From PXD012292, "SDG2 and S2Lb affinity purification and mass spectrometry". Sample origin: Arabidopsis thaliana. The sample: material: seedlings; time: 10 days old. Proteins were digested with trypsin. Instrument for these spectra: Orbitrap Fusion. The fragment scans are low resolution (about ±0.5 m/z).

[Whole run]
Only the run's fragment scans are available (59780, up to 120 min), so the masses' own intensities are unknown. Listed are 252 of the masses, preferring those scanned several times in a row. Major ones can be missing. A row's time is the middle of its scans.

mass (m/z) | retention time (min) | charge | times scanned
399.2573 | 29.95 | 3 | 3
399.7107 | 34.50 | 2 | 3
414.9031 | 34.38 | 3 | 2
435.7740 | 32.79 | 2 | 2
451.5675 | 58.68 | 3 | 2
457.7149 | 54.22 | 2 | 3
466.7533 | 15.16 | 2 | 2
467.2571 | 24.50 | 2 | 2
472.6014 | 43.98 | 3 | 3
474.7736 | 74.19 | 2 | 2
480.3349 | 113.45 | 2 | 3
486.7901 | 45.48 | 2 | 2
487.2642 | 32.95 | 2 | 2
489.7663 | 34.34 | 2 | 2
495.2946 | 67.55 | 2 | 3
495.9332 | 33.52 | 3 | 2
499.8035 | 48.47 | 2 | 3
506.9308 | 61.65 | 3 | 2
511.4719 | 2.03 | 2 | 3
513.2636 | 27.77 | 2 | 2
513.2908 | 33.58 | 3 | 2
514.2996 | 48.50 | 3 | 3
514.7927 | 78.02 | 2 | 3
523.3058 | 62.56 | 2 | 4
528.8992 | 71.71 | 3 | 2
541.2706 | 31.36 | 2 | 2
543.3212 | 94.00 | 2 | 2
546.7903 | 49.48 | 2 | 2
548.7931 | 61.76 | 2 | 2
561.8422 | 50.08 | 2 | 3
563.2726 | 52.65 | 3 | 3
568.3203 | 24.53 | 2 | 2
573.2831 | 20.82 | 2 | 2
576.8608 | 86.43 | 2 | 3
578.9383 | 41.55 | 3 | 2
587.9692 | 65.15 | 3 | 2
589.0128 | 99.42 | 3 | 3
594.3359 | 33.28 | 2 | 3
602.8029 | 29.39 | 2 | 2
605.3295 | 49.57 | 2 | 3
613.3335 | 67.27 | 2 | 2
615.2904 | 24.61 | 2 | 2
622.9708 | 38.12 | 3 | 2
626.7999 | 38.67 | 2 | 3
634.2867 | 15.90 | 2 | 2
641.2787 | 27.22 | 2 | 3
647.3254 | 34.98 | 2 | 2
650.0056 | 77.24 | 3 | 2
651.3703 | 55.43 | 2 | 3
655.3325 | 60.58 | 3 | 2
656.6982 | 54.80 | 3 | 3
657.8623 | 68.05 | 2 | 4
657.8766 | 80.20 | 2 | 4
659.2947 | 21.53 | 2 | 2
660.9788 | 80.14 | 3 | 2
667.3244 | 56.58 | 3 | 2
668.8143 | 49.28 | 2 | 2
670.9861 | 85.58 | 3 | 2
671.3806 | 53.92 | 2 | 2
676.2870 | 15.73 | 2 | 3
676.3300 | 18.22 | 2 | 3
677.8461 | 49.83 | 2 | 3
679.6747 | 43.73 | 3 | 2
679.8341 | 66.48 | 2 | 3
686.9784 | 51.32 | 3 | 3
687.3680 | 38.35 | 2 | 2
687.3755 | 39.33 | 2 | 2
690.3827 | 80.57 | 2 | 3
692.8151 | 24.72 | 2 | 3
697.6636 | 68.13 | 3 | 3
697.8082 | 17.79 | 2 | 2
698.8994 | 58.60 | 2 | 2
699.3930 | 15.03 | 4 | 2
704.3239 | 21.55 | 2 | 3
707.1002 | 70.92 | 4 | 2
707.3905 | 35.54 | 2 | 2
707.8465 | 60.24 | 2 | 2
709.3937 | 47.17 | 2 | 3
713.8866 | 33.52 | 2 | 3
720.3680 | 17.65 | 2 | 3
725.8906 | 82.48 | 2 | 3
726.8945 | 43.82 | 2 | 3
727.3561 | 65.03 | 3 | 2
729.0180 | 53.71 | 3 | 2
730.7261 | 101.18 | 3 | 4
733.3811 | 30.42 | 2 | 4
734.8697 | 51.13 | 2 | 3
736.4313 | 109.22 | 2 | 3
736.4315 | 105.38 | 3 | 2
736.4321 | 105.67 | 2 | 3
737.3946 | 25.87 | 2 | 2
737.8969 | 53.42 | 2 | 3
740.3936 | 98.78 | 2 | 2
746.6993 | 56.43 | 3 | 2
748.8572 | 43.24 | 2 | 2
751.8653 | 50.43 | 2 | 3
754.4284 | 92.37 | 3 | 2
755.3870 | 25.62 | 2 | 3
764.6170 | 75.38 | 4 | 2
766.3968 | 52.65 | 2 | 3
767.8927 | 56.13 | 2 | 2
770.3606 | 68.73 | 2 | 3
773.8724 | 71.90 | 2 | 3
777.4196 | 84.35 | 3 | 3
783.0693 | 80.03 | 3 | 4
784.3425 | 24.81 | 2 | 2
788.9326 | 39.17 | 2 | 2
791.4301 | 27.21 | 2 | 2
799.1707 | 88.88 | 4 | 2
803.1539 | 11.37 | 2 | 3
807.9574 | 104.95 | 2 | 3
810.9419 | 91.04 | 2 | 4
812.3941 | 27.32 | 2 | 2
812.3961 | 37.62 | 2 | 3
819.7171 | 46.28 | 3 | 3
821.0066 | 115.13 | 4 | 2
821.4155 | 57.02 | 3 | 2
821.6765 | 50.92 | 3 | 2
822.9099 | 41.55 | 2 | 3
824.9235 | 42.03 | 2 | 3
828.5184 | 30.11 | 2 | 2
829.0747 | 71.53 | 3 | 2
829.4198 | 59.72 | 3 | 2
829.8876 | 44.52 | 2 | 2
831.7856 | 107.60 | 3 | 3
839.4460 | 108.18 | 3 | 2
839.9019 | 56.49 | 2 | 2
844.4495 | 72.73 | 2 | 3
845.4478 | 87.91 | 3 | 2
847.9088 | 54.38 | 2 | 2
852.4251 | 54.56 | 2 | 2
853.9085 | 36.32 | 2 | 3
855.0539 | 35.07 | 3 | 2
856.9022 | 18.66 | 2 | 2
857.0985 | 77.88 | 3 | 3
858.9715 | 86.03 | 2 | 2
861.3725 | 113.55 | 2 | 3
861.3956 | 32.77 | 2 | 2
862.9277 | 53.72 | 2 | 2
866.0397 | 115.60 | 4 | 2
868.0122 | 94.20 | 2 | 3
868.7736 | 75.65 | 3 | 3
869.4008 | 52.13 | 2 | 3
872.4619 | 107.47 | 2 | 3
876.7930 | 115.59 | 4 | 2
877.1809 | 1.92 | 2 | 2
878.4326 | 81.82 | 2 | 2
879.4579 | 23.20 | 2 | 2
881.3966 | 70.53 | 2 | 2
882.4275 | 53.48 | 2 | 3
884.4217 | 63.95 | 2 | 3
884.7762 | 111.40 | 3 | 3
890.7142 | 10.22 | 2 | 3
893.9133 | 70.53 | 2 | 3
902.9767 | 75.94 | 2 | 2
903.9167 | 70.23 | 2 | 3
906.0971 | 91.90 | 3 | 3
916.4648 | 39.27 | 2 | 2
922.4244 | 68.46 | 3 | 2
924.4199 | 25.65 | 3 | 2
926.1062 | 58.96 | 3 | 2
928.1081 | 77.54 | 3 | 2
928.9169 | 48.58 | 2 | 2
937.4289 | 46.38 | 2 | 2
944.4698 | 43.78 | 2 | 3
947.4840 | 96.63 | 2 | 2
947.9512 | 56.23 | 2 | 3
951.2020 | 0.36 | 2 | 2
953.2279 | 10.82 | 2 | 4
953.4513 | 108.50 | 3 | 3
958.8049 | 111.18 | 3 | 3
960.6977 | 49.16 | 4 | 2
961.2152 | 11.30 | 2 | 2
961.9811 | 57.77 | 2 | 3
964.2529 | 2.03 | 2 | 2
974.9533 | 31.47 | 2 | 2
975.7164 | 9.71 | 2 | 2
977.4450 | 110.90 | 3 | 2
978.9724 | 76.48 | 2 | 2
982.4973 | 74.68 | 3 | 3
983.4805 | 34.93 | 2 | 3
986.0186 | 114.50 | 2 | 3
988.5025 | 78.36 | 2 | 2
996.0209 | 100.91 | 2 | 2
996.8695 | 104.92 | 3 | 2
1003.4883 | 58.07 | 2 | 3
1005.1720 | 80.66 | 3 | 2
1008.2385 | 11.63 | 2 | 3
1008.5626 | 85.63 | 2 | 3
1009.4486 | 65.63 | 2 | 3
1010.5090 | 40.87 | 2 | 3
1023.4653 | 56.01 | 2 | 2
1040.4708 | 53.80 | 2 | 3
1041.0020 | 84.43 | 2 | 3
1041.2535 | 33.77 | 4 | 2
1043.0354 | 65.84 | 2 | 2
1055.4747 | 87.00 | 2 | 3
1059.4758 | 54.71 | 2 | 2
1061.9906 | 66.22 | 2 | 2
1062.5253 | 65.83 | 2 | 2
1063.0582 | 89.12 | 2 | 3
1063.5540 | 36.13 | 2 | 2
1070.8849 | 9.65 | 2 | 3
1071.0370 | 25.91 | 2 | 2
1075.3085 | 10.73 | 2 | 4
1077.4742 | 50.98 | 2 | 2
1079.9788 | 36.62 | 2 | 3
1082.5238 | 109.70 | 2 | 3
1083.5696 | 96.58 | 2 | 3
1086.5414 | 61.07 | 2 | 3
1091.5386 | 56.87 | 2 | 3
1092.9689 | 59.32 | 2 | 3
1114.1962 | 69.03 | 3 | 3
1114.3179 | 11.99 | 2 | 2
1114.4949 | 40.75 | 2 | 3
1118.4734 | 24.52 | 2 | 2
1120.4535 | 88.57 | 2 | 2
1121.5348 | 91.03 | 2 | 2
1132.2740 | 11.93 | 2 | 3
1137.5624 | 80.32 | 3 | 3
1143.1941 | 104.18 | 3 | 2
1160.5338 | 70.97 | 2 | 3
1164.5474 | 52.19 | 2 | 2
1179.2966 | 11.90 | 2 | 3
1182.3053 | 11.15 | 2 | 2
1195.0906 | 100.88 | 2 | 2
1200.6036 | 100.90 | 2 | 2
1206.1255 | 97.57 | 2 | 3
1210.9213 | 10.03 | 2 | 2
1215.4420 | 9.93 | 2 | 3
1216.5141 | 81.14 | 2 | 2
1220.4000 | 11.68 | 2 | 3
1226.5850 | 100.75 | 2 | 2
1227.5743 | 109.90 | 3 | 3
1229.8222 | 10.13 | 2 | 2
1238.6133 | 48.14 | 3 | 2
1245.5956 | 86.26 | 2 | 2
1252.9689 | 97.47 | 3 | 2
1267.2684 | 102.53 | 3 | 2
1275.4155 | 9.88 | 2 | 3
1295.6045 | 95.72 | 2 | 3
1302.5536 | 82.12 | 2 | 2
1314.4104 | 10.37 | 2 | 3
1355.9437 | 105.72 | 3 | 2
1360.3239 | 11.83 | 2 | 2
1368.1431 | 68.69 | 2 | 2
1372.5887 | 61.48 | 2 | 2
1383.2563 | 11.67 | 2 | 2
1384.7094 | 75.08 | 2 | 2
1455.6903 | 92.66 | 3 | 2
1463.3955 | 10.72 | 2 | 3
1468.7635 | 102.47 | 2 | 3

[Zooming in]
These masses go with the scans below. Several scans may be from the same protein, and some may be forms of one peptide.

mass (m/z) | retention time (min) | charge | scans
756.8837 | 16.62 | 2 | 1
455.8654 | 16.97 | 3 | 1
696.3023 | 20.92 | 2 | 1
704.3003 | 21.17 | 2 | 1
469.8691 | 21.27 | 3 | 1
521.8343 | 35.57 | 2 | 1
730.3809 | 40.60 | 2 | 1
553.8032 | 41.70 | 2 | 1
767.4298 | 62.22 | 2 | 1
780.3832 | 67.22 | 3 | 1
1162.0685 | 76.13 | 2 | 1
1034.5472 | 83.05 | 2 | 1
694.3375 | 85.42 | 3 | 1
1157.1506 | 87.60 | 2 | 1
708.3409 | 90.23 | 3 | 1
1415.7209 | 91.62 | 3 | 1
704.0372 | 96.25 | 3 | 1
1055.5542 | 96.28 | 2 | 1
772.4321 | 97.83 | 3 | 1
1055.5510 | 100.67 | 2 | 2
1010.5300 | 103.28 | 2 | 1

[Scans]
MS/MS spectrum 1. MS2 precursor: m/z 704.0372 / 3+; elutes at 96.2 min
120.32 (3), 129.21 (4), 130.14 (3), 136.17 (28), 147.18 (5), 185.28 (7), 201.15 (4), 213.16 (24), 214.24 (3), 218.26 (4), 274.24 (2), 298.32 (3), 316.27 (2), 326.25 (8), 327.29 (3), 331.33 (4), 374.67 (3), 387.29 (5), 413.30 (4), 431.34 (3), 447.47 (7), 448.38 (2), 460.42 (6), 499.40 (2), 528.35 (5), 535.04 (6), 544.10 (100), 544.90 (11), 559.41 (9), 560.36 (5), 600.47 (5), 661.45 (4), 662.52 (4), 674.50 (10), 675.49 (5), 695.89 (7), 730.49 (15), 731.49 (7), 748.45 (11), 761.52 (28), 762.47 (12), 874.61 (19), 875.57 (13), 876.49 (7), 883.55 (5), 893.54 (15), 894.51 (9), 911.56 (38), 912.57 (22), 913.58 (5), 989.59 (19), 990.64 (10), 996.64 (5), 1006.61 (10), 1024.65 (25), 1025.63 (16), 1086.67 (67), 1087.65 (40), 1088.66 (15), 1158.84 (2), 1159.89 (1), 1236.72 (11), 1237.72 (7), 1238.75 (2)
Annotation: 120.32 is immonium F; 129.21 is y1-H2O; 136.17 is immonium Y; 147.18 is y1; 201.15 is y2-NH3; 218.26 is y2; 331.33 is y3; 447.47 is b3; 448.38 is b3 M+1; 460.42 is y4; 544.10 is y10 2+; 559.41 is y5; 600.47 is y11 2+; 661.45 is b5; 674.50 is y6; 730.49 is b6-H2O; 748.45 is b6; 761.52 is y7; 762.47 is y7 M+1; 874.61 is y8; 875.57 is y8 M+1; 883.55 is a7; 893.54 is b7-H2O; 911.56 is b7; 912.57 is b7 M+1; 989.59 is y9; 990.64 is y9 M+1; 996.64 is a8; 1006.61 is b8-H2O; 1024.65 is b8; 1025.63 is b8 M+1; 1086.67 is y10; 1087.65 is y10 M+1; 1236.72 is b10; 1237.72 is b10 M+1
Putative IDs:
1. [Acetyl]-KFETLSYLPDLSDVELAK (prob. 75%)

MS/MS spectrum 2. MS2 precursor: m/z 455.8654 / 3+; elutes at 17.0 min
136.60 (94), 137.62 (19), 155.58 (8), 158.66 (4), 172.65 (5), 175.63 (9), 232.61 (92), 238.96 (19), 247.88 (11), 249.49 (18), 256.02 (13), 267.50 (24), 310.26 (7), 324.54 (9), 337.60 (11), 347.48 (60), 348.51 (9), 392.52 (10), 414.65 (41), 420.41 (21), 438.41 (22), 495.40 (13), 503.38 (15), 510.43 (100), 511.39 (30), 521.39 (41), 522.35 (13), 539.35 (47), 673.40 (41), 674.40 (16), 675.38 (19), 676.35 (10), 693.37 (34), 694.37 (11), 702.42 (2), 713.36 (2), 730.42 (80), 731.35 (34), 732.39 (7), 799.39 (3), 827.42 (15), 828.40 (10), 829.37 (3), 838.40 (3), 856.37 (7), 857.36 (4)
Annotation: 256.02 is y4 2+; 337.60 is y5 2+; 347.48 is b7 2+ or y3; 414.65 is y7 2+; 438.41 is b4; 510.43 is y4; 511.39 is y4 M+1; 521.39 is b5-H2O or y9 2+; 539.35 is b5; 673.40 is y5; 674.40 is y5 M+1; 675.38 is b7-H2O; 676.35 is b7-H2O M+1; 693.37 is b7; 694.37 is b7 M+1; 713.36 is y6-NH3; 730.42 is y6; 731.35 is y6 M+1; 827.42 is y7; 828.40 is y7 M+1; 838.40 is b8-H2O; 856.37 is b8; 857.36 is b8 M+1
Putative IDs:
1. EHGNTPGYYDGR (prob. 99%)

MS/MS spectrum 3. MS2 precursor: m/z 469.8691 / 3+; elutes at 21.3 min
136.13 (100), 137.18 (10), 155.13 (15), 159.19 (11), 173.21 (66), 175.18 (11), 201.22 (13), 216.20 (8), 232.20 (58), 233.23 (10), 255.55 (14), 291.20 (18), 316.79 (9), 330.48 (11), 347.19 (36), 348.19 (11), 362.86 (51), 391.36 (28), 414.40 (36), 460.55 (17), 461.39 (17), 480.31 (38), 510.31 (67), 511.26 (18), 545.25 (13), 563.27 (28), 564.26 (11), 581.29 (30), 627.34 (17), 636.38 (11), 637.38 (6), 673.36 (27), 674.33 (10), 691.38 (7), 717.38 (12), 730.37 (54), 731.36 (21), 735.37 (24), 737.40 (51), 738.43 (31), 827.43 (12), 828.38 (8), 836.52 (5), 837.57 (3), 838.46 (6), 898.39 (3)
Against scan 2, the neutral mass is about 42.01 Da heavier. Shared peaks include that scan's y4, y5, y6, y7 and y7 2+. Shifted by that mass: scan 2's b4 to 480.31, b5 to 581.29, b7 to 735.37, b8 to 898.39.
Annotation: 136.13 is immonium Y; 155.13 is b2 2+; 175.18 is y1; 232.20 is y2; 291.20 is b2-H2O or b5 2+; 347.19 is y3; 414.40 is y7 2+; 480.31 is b4; 510.31 is y4; 511.26 is y4 M+1; 563.27 is b5-H2O; 581.29 is b5; 673.36 is y5; 674.33 is y5 M+1; 717.38 is b7-H2O; 730.37 is y6; 731.36 is y6 M+1; 735.37 is b7; 827.43 is y7; 828.38 is y7 M+1; 898.39 is b8
Putative IDs:
1. [Acetyl]-EHGNTPGYYDGR (prob. 85%)

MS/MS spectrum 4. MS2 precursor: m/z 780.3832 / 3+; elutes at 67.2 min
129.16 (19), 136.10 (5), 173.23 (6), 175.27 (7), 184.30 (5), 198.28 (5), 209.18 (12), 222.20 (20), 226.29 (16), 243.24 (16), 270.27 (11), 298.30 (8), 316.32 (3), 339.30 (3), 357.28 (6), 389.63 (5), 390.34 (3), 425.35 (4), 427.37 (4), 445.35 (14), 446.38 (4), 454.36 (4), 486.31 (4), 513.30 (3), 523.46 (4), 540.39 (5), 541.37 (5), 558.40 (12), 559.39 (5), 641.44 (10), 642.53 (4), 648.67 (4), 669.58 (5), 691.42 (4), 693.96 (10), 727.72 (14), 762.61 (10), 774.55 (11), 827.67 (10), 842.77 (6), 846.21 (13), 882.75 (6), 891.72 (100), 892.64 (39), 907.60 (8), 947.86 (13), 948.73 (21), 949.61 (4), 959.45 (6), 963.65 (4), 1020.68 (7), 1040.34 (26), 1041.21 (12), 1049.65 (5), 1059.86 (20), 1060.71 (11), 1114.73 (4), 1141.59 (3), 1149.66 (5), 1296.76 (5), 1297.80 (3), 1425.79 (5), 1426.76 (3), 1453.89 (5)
Annotation: 136.10 is immonium Y; 175.27 is y1; 226.29 is b2-NH3; 243.24 is b2; 445.35 is b3; 446.38 is b3 M+1; 454.36 is y7 2+; 540.39 is b4-H2O; 558.40 is b4; 559.39 is b4 M+1; 641.44 is y5; 642.53 is y5 M+1; 774.55 is parent-H2O 3+; 891.72 is y14 2+; 907.60 is y7; 947.86 is y15 2+; 1020.68 is y8; 1149.66 is y9; 1296.76 is y10; 1297.80 is y10 M+1; 1425.79 is y11; 1426.76 is y11 M+1
Putative IDs:
1. NKW[Oxidation]IPC[Carbamidomethyl]VEFELEHGFVYR (prob. 75%)

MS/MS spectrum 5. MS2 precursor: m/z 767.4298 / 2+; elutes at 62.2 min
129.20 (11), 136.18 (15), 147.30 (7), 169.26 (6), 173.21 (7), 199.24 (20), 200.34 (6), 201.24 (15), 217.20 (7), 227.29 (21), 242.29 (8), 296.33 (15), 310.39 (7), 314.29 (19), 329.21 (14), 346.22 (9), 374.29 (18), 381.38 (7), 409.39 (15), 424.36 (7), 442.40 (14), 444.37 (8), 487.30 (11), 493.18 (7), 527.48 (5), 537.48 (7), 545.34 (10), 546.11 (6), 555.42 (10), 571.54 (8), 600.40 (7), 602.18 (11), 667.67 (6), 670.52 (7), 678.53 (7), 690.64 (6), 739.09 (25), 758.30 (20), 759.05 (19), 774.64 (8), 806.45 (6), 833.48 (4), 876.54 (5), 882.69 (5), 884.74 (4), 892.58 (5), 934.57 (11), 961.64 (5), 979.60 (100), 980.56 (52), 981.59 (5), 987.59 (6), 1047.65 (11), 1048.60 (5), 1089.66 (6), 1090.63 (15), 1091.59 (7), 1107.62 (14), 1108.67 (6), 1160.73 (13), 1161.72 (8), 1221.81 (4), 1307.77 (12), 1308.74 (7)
Annotation: 129.20 is y1-H2O; 136.18 is immonium Y; 147.30 is y1; 199.24 is a2; 227.29 is b2; 296.33 is b3-H2O; 310.39 is y2; 314.29 is b3; 409.39 is b4-H2O or y3; 527.48 is a5; 537.48 is b5-H2O; 545.34 is y10-H2O 2+; 555.42 is b5; 758.30 is parent-H2O 2+; 961.64 is y9-H2O; 979.60 is y9; 980.56 is y9 M+1; 1089.66 is y10-H2O; 1090.63 is y10-NH3; 1091.59 is y10-NH3 M+1; 1107.62 is y10; 1307.77 is y12; 1308.74 is y12 M+1
Putative IDs:
1. LLSLQPTSADVVYK (prob. 99%)

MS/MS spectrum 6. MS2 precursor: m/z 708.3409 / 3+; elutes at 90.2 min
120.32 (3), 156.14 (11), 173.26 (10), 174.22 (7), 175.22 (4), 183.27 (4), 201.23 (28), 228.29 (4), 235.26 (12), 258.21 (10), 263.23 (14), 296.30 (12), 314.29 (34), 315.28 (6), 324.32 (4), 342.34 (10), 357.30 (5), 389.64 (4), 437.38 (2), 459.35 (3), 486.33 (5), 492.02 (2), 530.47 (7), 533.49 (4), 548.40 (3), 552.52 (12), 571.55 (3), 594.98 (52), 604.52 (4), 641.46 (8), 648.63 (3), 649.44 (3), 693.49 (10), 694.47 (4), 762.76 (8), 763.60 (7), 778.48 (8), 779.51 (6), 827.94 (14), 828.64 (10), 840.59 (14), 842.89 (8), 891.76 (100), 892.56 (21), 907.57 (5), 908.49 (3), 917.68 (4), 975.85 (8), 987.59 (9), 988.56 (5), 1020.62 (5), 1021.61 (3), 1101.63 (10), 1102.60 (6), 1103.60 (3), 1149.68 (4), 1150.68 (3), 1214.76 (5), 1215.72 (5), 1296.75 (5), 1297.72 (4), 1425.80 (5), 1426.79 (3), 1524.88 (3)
Annotation: 120.32 is immonium F; 201.23 is a1; 314.29 is a2; 324.32 is b2-H2O; 342.34 is b2; 437.38 is y3; 552.52 is b8 2+; 594.98 is y14 3+; 641.46 is y5; 778.48 is y6; 842.89 is y13 2+; 891.76 is y14 2+; 907.57 is y7; 908.49 is y7 M+1; 1020.62 is y8; 1021.61 is y8 M+1; 1149.68 is y9; 1150.68 is y9 M+1; 1296.75 is y10; 1297.72 is y10 M+1; 1425.80 is y11; 1426.79 is y11 M+1; 1524.88 is y12
Putative IDs:
1. [Acetyl]-WIPC[Carbamidomethyl]VEFELEHGFVYR (prob. 85%)

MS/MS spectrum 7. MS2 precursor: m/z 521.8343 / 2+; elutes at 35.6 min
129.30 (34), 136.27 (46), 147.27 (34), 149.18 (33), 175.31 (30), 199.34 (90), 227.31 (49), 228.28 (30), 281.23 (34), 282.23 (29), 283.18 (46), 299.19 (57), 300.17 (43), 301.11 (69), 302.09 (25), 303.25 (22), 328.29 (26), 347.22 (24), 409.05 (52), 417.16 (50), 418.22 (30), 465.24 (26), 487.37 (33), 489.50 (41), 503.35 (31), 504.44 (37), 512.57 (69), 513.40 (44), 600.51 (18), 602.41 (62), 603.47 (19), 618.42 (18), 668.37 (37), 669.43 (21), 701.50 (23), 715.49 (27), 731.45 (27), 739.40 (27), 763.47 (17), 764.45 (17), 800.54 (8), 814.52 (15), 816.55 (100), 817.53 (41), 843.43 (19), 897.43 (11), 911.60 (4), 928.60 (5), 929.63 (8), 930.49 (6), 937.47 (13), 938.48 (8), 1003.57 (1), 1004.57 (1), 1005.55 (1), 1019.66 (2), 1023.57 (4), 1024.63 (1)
Annotation: 129.30 is y1-H2O; 147.27 is y1; 199.34 is a2; 227.31 is b2; 328.29 is b3; 409.05 is y7 2+; 465.24 is y8 2+; 602.41 is y5; 603.47 is y5 M+1; 715.49 is y6; 816.55 is y7; 817.53 is y7 M+1; 911.60 is y8-H2O; 929.63 is y8; 930.49 is y8 M+1
Putative IDs:
1. LITLALDRK (prob. 99%)

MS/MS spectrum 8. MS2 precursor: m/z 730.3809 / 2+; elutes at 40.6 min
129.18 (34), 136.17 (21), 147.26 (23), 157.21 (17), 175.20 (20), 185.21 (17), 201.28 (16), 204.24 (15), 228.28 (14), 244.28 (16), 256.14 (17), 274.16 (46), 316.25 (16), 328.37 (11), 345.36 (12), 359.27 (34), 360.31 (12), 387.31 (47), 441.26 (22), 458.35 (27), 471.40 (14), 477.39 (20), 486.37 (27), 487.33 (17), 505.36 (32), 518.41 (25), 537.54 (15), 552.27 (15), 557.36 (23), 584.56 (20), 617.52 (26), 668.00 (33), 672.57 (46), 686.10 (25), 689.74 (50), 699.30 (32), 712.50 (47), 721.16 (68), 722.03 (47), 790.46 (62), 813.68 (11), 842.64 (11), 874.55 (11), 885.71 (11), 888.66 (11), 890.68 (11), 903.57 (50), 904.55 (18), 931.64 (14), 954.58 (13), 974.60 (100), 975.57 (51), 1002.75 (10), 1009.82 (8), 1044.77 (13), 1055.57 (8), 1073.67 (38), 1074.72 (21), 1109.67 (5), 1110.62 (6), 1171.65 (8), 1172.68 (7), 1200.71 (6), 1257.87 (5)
Annotation: 129.18 is y1-H2O; 147.26 is y1; 204.24 is y2; 256.14 is b3-H2O; 274.16 is b3; 359.27 is a4; 387.31 is b4; 458.35 is a5; 486.37 is b5; 537.54 is y11 2+; 557.36 is b6; 686.10 is y14-H2O 2+; 721.16 is parent-H2O 2+; 790.46 is y8; 903.57 is y9; 904.55 is y9 M+1; 974.60 is y10; 975.57 is y10 M+1; 1055.57 is y11-H2O; 1073.67 is y11; 1074.72 is y11 M+1; 1109.67 is b12
Putative IDs:
1. ASDLVALSGGHTFGK (prob. 99%)

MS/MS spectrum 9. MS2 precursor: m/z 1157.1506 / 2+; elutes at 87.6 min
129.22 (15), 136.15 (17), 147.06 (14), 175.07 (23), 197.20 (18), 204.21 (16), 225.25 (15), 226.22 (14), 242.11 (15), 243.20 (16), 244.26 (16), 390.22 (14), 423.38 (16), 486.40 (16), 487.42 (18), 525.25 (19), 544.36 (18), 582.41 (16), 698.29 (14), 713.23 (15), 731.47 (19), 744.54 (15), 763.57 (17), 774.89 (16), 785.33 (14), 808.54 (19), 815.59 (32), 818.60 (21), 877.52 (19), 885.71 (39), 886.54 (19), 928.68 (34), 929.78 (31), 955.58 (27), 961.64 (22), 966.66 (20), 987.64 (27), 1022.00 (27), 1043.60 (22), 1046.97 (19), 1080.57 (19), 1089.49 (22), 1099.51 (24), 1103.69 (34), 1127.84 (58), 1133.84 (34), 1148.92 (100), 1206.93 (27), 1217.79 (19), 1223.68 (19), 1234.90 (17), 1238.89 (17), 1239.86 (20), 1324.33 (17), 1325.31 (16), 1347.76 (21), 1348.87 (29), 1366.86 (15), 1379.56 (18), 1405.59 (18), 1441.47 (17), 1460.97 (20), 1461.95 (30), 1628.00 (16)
Annotation: 136.15 is immonium Y; 175.07 is y1; 544.36 is b5; 815.59 is y7; 885.71 is y16 2+; 966.66 is b9; 1127.84 is y10; 1347.76 is y12; 1460.97 is y13
Putative IDs:
1. NNLDSPLVLGYPSKPIGLFIR (prob. 90%)

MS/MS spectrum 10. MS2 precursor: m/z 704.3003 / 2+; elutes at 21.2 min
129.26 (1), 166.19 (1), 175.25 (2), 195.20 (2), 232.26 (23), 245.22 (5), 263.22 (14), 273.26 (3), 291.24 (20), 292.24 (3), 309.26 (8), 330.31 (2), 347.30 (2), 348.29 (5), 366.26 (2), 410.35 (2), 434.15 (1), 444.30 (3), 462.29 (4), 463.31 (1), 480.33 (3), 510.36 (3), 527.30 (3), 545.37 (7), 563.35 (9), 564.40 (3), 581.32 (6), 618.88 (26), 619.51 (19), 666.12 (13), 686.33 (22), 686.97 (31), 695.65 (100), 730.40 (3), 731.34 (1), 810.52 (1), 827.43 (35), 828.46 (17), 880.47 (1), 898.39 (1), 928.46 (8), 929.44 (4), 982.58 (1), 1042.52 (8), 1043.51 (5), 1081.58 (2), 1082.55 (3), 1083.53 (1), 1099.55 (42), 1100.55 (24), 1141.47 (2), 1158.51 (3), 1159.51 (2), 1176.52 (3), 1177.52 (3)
Same neutral mass as scan 3, at another charge and at about the same time. The peaks in common include scan 3's b5, b8, y1, y2, y3, y4, y6 and y7.
Annotation: 175.25 is y1; 232.26 is y2; 291.24 is b2-H2O; 309.26 is b2; 330.31 is y3-NH3; 347.30 is y3; 348.29 is b3-H2O; 366.26 is b3; 462.29 is b4-H2O; 480.33 is b4; 510.36 is y4; 563.35 is b5-H2O; 581.32 is b5; 618.88 is y11 2+; 695.65 is parent-H2O 2+; 730.40 is y6; 731.34 is y6 M+1; 827.43 is y7; 828.46 is y7 M+1; 898.39 is b8; 928.46 is y8; 929.44 is y8 M+1; 1042.52 is y9; 1081.58 is y10-H2O; 1082.55 is y10-NH3; 1083.53 is y10-NH3 M+1; 1099.55 is y10; 1100.55 is y10 M+1; 1158.51 is b10-H2O; 1176.52 is b10; 1177.52 is b10 M+1
Putative IDs:
1. [Acetyl]-EHGNTPGYYDGR (prob. 85%)

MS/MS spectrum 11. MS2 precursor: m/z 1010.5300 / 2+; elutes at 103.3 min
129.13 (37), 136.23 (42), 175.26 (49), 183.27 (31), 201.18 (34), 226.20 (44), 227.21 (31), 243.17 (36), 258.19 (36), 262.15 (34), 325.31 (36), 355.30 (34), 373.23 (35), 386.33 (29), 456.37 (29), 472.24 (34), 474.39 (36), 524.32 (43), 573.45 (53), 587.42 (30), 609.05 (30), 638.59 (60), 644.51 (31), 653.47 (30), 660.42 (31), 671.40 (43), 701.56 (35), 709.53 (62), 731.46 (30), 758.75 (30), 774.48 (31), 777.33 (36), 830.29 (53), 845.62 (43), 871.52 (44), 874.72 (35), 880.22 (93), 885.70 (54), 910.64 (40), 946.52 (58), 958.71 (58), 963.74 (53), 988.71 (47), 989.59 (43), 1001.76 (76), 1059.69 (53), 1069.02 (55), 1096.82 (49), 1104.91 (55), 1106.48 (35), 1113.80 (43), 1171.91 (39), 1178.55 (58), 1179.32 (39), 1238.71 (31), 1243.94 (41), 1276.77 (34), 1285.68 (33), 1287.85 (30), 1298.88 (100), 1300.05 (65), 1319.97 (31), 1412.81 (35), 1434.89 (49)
Annotation: 175.26 is y1; 262.15 is b2; 456.37 is y4-NH3; 644.51 is y12 2+; 758.75 is y14-H2O 2+; 880.22 is y16 2+; 988.71 is y9; 1001.76 is parent-H2O 2+; 1059.69 is y10; 1287.85 is y12; 1434.89 is y13
Putative IDs:
1. TC[Carbamidomethyl]PQVFDIATTTIVNALR (prob. 90%)

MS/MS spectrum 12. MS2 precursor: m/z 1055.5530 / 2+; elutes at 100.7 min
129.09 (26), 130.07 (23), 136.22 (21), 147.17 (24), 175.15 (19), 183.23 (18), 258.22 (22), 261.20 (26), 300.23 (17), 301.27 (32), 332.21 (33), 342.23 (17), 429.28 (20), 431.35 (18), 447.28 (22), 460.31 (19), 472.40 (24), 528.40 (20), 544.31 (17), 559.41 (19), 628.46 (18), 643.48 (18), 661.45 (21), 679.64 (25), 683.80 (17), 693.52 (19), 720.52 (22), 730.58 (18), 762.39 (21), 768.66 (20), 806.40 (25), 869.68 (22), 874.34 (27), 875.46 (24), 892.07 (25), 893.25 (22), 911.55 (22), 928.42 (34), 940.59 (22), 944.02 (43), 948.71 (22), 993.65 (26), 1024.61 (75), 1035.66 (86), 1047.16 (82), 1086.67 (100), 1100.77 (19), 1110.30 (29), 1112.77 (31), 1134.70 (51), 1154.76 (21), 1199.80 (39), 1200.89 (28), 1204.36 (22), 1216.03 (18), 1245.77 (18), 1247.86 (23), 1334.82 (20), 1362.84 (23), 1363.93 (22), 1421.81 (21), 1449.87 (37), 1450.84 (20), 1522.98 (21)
Annotation: 129.09 is y1-H2O; 136.22 is immonium Y; 147.17 is y1; 300.23 is b2-H2O; 301.27 is b2-NH3; 429.28 is b3-H2O; 447.28 is b3; 460.31 is y4; 559.41 is y5; 643.48 is b5-H2O; 661.45 is b5; 720.52 is a6; 730.58 is b6-H2O; 911.55 is b7; 1024.61 is b8; 1086.67 is y10; 1199.80 is y11; 1200.89 is y11 M+1; 1362.84 is y12; 1363.93 is y12 M+1; 1449.87 is y13; 1450.84 is y13 M+1
Putative IDs:
1. [Acetyl]-KFETLSYLPDLSDVELAK (prob. 50%)

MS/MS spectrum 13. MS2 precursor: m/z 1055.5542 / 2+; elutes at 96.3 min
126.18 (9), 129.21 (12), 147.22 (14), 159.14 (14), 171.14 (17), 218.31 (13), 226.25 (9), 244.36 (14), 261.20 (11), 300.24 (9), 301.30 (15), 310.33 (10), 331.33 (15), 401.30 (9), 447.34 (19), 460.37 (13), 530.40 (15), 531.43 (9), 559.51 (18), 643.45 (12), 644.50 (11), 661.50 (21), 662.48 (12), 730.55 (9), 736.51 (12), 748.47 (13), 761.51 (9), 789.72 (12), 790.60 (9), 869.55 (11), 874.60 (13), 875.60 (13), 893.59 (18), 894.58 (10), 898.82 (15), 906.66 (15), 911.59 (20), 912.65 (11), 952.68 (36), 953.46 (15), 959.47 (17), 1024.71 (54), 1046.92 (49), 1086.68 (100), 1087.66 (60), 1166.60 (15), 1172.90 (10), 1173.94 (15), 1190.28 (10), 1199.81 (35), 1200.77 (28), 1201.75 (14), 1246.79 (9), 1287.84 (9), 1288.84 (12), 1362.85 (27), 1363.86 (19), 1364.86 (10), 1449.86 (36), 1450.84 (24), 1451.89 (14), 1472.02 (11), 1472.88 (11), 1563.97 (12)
Annotation: 129.21 is y1-H2O; 147.22 is y1; 171.14 is b1; 218.31 is y2; 300.24 is b2-H2O; 301.30 is b2-NH3; 331.33 is y3; 447.34 is b3; 460.37 is y4; 530.40 is b4-H2O; 559.51 is y5; 643.45 is b5-H2O; 661.50 is b5; 730.55 is b6-H2O; 748.47 is b6; 761.51 is y7; 874.60 is y8; 893.59 is b7-H2O; 911.59 is b7; 912.65 is b7 M+1; 1024.71 is b8; 1046.92 is parent-H2O 2+; 1086.68 is y10; 1087.66 is y10 M+1; 1199.81 is y11; 1200.77 is y11 M+1; 1362.85 is y12; 1363.86 is y12 M+1; 1449.86 is y13; 1450.84 is y13 M+1
Putative IDs:
1. [Acetyl]-KFETLSYLPDLSDVELAK (prob. 90%)

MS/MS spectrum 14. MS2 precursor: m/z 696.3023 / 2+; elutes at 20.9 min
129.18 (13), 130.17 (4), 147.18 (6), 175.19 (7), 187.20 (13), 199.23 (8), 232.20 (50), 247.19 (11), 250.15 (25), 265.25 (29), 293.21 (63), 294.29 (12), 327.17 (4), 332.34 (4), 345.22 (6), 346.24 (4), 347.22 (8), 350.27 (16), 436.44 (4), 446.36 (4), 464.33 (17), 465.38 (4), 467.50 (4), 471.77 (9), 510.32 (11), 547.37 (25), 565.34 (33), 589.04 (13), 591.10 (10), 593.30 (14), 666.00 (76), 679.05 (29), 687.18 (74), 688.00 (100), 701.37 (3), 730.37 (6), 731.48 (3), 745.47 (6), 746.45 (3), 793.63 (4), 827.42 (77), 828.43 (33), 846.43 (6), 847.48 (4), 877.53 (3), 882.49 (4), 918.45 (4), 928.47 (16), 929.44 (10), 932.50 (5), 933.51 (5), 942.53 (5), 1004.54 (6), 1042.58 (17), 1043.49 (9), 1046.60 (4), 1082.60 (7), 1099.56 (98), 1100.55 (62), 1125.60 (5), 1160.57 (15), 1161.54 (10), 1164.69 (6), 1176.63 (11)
Compared with scan 2, the neutral mass is about 26.02 Da heavier. Shared peaks include that scan's y4, y6 and y7. Shifted by that mass: that scan's b4 to 464.33, b5 to 565.34, b8 to 882.49.
Annotation: 175.19 is y1; 232.20 is y2; 265.25 is a2; 293.21 is b2; 332.34 is b3-H2O; 347.22 is y3; 350.27 is b3; 446.36 is b4-H2O; 464.33 is b4; 465.38 is b4 M+1; 510.32 is y4; 547.37 is b5-H2O; 565.34 is b5; 687.18 is parent-H2O 2+; 701.37 is b7-H2O; 730.37 is y6; 731.48 is y6 M+1; 827.42 is y7; 828.43 is y7 M+1; 882.49 is b8; 928.47 is y8; 929.44 is y8 M+1; 1042.58 is y9; 1043.49 is y9 M+1; 1082.60 is y10-NH3; 1099.56 is y10; 1100.55 is y10 M+1; 1160.57 is b10; 1161.54 is b10 M+1
Putative IDs:
1. [Delta:H(2)C(2)]-EHGNTPGYYDGR (prob. 65%)

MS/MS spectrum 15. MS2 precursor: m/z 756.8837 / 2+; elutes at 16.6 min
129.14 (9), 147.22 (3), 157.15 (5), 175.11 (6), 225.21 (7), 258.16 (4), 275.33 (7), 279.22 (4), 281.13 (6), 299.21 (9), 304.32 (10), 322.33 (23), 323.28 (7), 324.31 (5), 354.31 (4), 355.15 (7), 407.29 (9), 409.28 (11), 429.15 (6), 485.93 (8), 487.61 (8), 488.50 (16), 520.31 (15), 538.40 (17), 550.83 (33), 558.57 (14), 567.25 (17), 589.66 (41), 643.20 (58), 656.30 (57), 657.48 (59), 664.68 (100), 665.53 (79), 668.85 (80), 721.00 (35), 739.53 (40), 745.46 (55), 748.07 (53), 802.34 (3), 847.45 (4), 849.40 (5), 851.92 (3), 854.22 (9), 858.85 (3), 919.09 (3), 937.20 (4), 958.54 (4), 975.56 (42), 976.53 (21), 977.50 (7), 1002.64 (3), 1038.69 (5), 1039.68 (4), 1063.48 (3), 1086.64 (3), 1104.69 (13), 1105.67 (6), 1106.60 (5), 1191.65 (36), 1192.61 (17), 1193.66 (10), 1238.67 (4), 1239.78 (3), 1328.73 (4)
Annotation: 129.14 is y1-H2O; 147.22 is y1; 157.15 is a2; 258.16 is y2-NH3; 275.33 is y2; 304.32 is b3-H2O; 322.33 is b3; 409.28 is b4; 488.50 is y8 2+; 520.31 is b5-H2O; 538.40 is b5; 748.07 is parent-H2O 2+; 958.54 is y8-NH3; 975.56 is y8; 976.53 is y8 M+1; 1086.64 is y9-H2O; 1104.69 is y9; 1105.67 is y9 M+1; 1191.65 is y10; 1192.61 is y10 M+1; 1238.67 is b11; 1239.78 is b11 M+1; 1328.73 is y11
Putative IDs:
1. AIHSEPNFRGEQK (prob. 99%)

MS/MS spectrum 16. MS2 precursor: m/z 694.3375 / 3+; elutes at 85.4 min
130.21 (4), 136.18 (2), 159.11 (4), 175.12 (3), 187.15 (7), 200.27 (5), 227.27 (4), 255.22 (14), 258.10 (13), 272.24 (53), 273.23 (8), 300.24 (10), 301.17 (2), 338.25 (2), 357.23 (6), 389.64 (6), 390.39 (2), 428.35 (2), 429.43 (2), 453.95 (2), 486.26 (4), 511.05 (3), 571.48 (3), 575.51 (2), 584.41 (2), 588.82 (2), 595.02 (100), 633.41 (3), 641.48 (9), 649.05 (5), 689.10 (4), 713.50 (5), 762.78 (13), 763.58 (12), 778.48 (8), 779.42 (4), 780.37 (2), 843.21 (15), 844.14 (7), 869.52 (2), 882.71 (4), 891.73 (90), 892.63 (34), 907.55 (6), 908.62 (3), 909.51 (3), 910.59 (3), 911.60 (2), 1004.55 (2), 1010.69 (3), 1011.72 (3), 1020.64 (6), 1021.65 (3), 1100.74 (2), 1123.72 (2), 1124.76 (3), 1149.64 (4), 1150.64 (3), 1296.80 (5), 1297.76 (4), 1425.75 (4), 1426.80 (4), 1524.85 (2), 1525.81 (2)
Relative to scan 6, this peptide measures about 42.01 Da lighter. Shared peaks include scan 6's y8, y9, y10, y11, y12, y13 2+, y14 2+ and y14 3+. Shifted by that mass: scan 6's b2 to 300.24.
Annotation: 136.18 is immonium Y; 175.12 is y1; 272.24 is a2; 300.24 is b2; 338.25 is y2; 511.05 is y8 2+; 575.51 is y9 2+; 584.41 is y4; 595.02 is y14 3+; 641.48 is y5; 649.05 is y10 2+; 713.50 is y11 2+; 762.78 is y12 2+; 778.48 is y6; 779.42 is y6 M+1; 843.21 is y13 2+; 891.73 is y14 2+; 907.55 is y7; 908.62 is y7 M+1; 1020.64 is y8; 1021.65 is y8 M+1; 1149.64 is y9; 1150.64 is y9 M+1; 1296.80 is y10; 1297.76 is y10 M+1; 1425.75 is y11; 1426.80 is y11 M+1; 1524.85 is y12; 1525.81 is y12 M+1
Putative IDs:
1. WIPC[Carbamidomethyl]VEFELEHGFVYR (prob. 99%)

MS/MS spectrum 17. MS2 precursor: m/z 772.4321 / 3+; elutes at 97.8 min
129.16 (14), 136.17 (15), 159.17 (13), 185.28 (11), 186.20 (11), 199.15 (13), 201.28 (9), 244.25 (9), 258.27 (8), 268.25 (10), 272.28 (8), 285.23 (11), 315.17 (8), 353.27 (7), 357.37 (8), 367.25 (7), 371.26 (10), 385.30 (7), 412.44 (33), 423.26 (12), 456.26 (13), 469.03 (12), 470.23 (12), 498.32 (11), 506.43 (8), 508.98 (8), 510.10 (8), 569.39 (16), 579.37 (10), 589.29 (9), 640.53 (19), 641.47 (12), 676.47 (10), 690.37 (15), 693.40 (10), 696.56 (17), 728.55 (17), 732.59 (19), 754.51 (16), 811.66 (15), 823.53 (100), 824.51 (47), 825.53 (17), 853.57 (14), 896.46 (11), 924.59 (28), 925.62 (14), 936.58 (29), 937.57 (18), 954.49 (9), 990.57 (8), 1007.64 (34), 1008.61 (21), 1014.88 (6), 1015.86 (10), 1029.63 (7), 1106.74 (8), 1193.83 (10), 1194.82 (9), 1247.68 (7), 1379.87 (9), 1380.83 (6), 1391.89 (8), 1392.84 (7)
Annotation: 129.16 is y1-H2O; 159.17 is immonium W; 186.20 is b2; 258.27 is y2-H2O; 268.25 is b3-NH3; 285.23 is b3; 412.44 is y7 2+; 423.26 is y3; 469.03 is y8 2+; 579.37 is y5; 690.37 is b14 2+; 696.56 is y13 2+; 754.51 is b7; 811.66 is b8; 823.53 is y7; 824.51 is y7 M+1; 924.59 is b9; 925.62 is b9 M+1; 936.58 is y8; 937.57 is y8 M+1; 990.57 is y9-NH3; 1007.64 is y9; 1008.61 is y9 M+1; 1106.74 is y10; 1193.83 is y11; 1194.82 is y11 M+1; 1379.87 is b14; 1380.83 is b14 M+1; 1391.89 is y13; 1392.84 is y13 M+1
Putative IDs:
1. GKVPSWVGIPTSVALPFGVFEK (prob. 99%)

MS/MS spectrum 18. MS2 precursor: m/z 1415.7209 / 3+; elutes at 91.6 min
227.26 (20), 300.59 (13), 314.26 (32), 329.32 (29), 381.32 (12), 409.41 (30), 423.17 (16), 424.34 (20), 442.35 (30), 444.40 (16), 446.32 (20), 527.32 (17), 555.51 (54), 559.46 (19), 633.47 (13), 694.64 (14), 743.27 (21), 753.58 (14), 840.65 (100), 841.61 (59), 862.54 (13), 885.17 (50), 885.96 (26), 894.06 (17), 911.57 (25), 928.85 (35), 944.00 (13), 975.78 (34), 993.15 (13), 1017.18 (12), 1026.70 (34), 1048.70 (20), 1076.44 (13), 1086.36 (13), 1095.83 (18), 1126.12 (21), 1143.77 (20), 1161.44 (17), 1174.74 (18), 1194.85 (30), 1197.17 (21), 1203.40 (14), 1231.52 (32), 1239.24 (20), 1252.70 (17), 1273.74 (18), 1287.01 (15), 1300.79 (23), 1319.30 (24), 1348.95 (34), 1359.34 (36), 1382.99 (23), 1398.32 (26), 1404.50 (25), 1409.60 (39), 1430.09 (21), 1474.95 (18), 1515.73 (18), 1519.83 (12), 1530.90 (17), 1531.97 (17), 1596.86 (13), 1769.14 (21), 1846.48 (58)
Annotation: 227.26 is b2; 314.26 is b3; 409.41 is b4-H2O; 446.32 is y4; 555.51 is b5; 559.46 is y5; 694.64 is b13 2+; 753.58 is b7; 840.65 is y8 or b8; 885.17 is y17 2+; 911.57 is y9 or b9; 928.85 is y18 2+; 1026.70 is y10 or b10; 1086.36 is b20-H2O 2+; 1273.74 is y36 3+; 1300.79 is y25 2+; 1382.99 is y13; 1409.60 is parent-H2O 3+; 1769.14 is y17
Putative IDs:
1. LLSLQPTSADVVYKEVNDSELSSPSSDNLEDAPPSISLVK as its M+1 isotope (prob. 85%)

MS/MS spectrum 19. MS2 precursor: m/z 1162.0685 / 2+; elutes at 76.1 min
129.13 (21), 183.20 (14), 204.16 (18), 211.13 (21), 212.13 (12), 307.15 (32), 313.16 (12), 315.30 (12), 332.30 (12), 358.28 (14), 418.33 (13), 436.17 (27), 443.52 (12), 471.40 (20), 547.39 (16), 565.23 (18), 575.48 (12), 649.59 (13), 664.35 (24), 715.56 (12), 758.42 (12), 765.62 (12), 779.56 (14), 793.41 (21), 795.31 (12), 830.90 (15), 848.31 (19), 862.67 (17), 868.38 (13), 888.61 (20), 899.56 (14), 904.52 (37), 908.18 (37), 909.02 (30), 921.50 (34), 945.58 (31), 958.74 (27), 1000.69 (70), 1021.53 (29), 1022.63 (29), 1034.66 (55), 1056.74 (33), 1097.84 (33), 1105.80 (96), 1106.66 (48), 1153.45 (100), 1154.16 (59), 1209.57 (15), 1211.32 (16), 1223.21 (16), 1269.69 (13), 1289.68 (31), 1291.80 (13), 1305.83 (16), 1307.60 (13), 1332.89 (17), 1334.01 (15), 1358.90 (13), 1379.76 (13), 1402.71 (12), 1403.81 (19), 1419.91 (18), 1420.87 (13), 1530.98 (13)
Annotation: 129.13 is y1-H2O; 183.20 is a2; 211.13 is b2; 307.15 is y2; 418.33 is y3-H2O; 436.17 is y3; 471.40 is b4; 565.23 is y4; 664.35 is y5; 793.41 is y6; 904.52 is b8; 921.50 is y7; 1000.69 is y17 2+; 1034.66 is y8; 1105.80 is y19 2+; 1153.45 is parent-H2O 2+; 1289.68 is b12; 1332.89 is y11; 1334.01 is y11 M+1; 1402.71 is b13; 1419.91 is y12; 1420.87 is y12 M+1; 1530.98 is b14
Putative IDs:
1. LPLFGC[Carbamidomethyl]TDSAQVLKEVEEC[Carbamidomethyl]K (prob. 99%)

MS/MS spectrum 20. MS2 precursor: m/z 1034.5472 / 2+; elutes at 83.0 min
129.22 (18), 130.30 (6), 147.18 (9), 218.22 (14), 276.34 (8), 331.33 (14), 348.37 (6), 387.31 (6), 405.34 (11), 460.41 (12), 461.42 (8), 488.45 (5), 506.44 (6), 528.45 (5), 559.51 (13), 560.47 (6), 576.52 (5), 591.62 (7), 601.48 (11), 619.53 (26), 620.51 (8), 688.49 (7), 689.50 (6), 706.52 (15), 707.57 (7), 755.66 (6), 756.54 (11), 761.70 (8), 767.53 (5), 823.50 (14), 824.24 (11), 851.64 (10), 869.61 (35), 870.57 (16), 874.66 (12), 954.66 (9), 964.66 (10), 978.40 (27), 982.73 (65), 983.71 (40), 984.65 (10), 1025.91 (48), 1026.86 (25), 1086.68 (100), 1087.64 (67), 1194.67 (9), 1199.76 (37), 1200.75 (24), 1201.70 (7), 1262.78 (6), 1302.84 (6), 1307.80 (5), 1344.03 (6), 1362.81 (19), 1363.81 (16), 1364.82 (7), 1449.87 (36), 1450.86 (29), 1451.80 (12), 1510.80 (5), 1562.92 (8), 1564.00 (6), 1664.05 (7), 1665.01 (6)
Relative to scan 13, the neutral mass is about 42.01 Da lighter. Recurring here: scan 13's y4, y5, y7, y8, y10, y11, y12 and y13. Moved by the same mass: that scan's b3 to 405.34, b5 to 619.53, b6 to 706.52, b7 to 869.61, b8 to 982.73.
Annotation: 129.22 is y1-H2O; 147.18 is y1; 218.22 is y2; 276.34 is b2; 331.33 is y3; 387.31 is b3-H2O; 405.34 is b3; 460.41 is y4; 488.45 is b4-H2O; 506.44 is b4; 559.51 is y5; 560.47 is y5 M+1; 601.48 is b5-H2O; 619.53 is b5; 620.51 is b5 M+1; 688.49 is b6-H2O; 706.52 is b6; 707.57 is b6 M+1; 755.66 is b13 2+; 761.70 is y7; 851.64 is b7-H2O; 869.61 is b7; 870.57 is b7 M+1; 874.66 is y8; 954.66 is a8; 964.66 is b8-H2O; 982.73 is b8; 983.71 is b8 M+1; 1025.91 is parent-H2O 2+; 1086.68 is y10; 1087.64 is y10 M+1; 1194.67 is b10; 1199.76 is y11; 1200.75 is y11 M+1; 1307.80 is b11; 1362.81 is y12; 1363.81 is y12 M+1; 1449.87 is y13; 1450.86 is y13 M+1; 1562.92 is y14; 1564.00 is y14 M+1; 1664.05 is y15; 1665.01 is y15 M+1
Putative IDs:
1. KFETLSYLPDLSDVELAK (prob. 99%)

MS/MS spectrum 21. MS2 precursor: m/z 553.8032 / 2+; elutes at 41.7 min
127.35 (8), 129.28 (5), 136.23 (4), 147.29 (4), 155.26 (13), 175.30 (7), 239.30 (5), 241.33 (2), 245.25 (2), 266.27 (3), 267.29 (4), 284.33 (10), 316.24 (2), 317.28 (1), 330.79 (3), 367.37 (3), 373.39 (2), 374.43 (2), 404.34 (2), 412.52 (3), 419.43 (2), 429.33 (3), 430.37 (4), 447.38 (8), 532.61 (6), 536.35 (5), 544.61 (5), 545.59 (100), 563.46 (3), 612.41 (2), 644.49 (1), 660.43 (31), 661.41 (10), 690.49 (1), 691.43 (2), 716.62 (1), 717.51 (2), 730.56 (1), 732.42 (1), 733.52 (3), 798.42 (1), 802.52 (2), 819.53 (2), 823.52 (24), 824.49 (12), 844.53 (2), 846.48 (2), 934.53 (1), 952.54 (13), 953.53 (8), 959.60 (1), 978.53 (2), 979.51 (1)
Annotation: 127.35 is a1; 136.23 is immonium Y; 155.26 is b1; 175.30 is y1; 266.27 is b2-H2O; 267.29 is b2-NH3; 284.33 is b2; 330.79 is y6 2+; 412.52 is y7 2+; 419.43 is a3; 429.33 is b3-H2O; 430.37 is b3-NH3; 447.38 is b3; 563.46 is y5; 660.43 is y6; 661.41 is y6 M+1; 823.52 is y7; 824.49 is y7 M+1; 952.54 is y8; 953.53 is y8 M+1
Putative IDs:
1. [Delta:H(2)C(2)]-KEYPGAFIR (prob. 85%)

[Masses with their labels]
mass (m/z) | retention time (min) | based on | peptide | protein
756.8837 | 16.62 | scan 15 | AIHSEPNFRGEQK | GWD1
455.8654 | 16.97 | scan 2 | EHGNTPGYYDGR | RBCS-2B (or a close relative)
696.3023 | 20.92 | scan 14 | [Delta:H(2)C(2)]-EHGNTPGYYDGR (uncertain) | RBCS-2B (or a close relative), if the peptide is right
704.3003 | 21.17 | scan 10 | [Acetyl]-EHGNTPGYYDGR | RBCS-2B (or a close relative)
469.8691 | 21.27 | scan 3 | [Acetyl]-EHGNTPGYYDGR | RBCS-2B (or a close relative)
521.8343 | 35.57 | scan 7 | LITLALDRK | MRF3 (or a close relative)
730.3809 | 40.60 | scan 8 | ASDLVALSGGHTFGK | PER37
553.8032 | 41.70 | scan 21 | [Delta:H(2)C(2)]-KEYPGAFIR | RBCS-2B (or a close relative)
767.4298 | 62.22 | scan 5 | LLSLQPTSADVVYK | GWD1
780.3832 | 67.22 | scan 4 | NKW[Oxidation]IPC[Carbamidomethyl]VEFELEHGFVYR (uncertain) | RBCS-2B (or a close relative), if the peptide is right
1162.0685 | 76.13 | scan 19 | LPLFGC[Carbamidomethyl]TDSAQVLKEVEEC[Carbamidomethyl]K | RBCS-2B (or a close relative)
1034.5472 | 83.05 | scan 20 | KFETLSYLPDLSDVELAK | RBCS-2B (or a close relative)
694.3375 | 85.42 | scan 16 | WIPC[Carbamidomethyl]VEFELEHGFVYR | RBCS-2B (or a close relative)
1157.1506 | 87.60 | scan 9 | NNLDSPLVLGYPSKPIGLFIR | GWD1
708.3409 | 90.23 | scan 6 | [Acetyl]-WIPC[Carbamidomethyl]VEFELEHGFVYR | RBCS-2B (or a close relative)
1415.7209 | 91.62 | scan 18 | LLSLQPTSADVVYKEVNDSELSSPSSDNLEDAPPSISLVK as its M+1 isotope | GWD1
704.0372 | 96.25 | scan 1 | [Acetyl]-KFETLSYLPDLSDVELAK (uncertain) | RBCS-2B (or a close relative), if the peptide is right
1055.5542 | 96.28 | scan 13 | [Acetyl]-KFETLSYLPDLSDVELAK | RBCS-2B (or a close relative)
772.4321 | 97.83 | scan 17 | GKVPSWVGIPTSVALPFGVFEK | GWD1
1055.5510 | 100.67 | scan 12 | [Acetyl]-KFETLSYLPDLSDVELAK (uncertain) | RBCS-2B (or a close relative), if the peptide is right
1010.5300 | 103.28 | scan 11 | TC[Carbamidomethyl]PQVFDIATTTIVNALR | PER37

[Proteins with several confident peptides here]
- Scans 2, 3, 6, 10, 13, 16, 19, 20 and 21: 5 peptides of Ribulose bisphosphate carboxylase small subunit 2B, chloroplastic (RBCS-2B, P10797). These scans cover residues 66-83, 93-120 and 127-155 of its 181 residues. Each could also come from a close relative. Scans 1, 4, 12 and 14 may belong here too.
- Scans 5, 9, 15, 17 and 18: 5 peptides of Alpha-glucan water dikinase 1, chloroplastic (GWD1, Q9SAC6). These scans cover residues 679-691, 1035-1074, 1105-1126 and 1287-1307 of its 1399 residues.
- Scans 8 and 11: 2 peptides of Peroxidase 37 (PER37, Q9LDN9). These scans cover residues 32-49 and 182-196 of its 346 residues.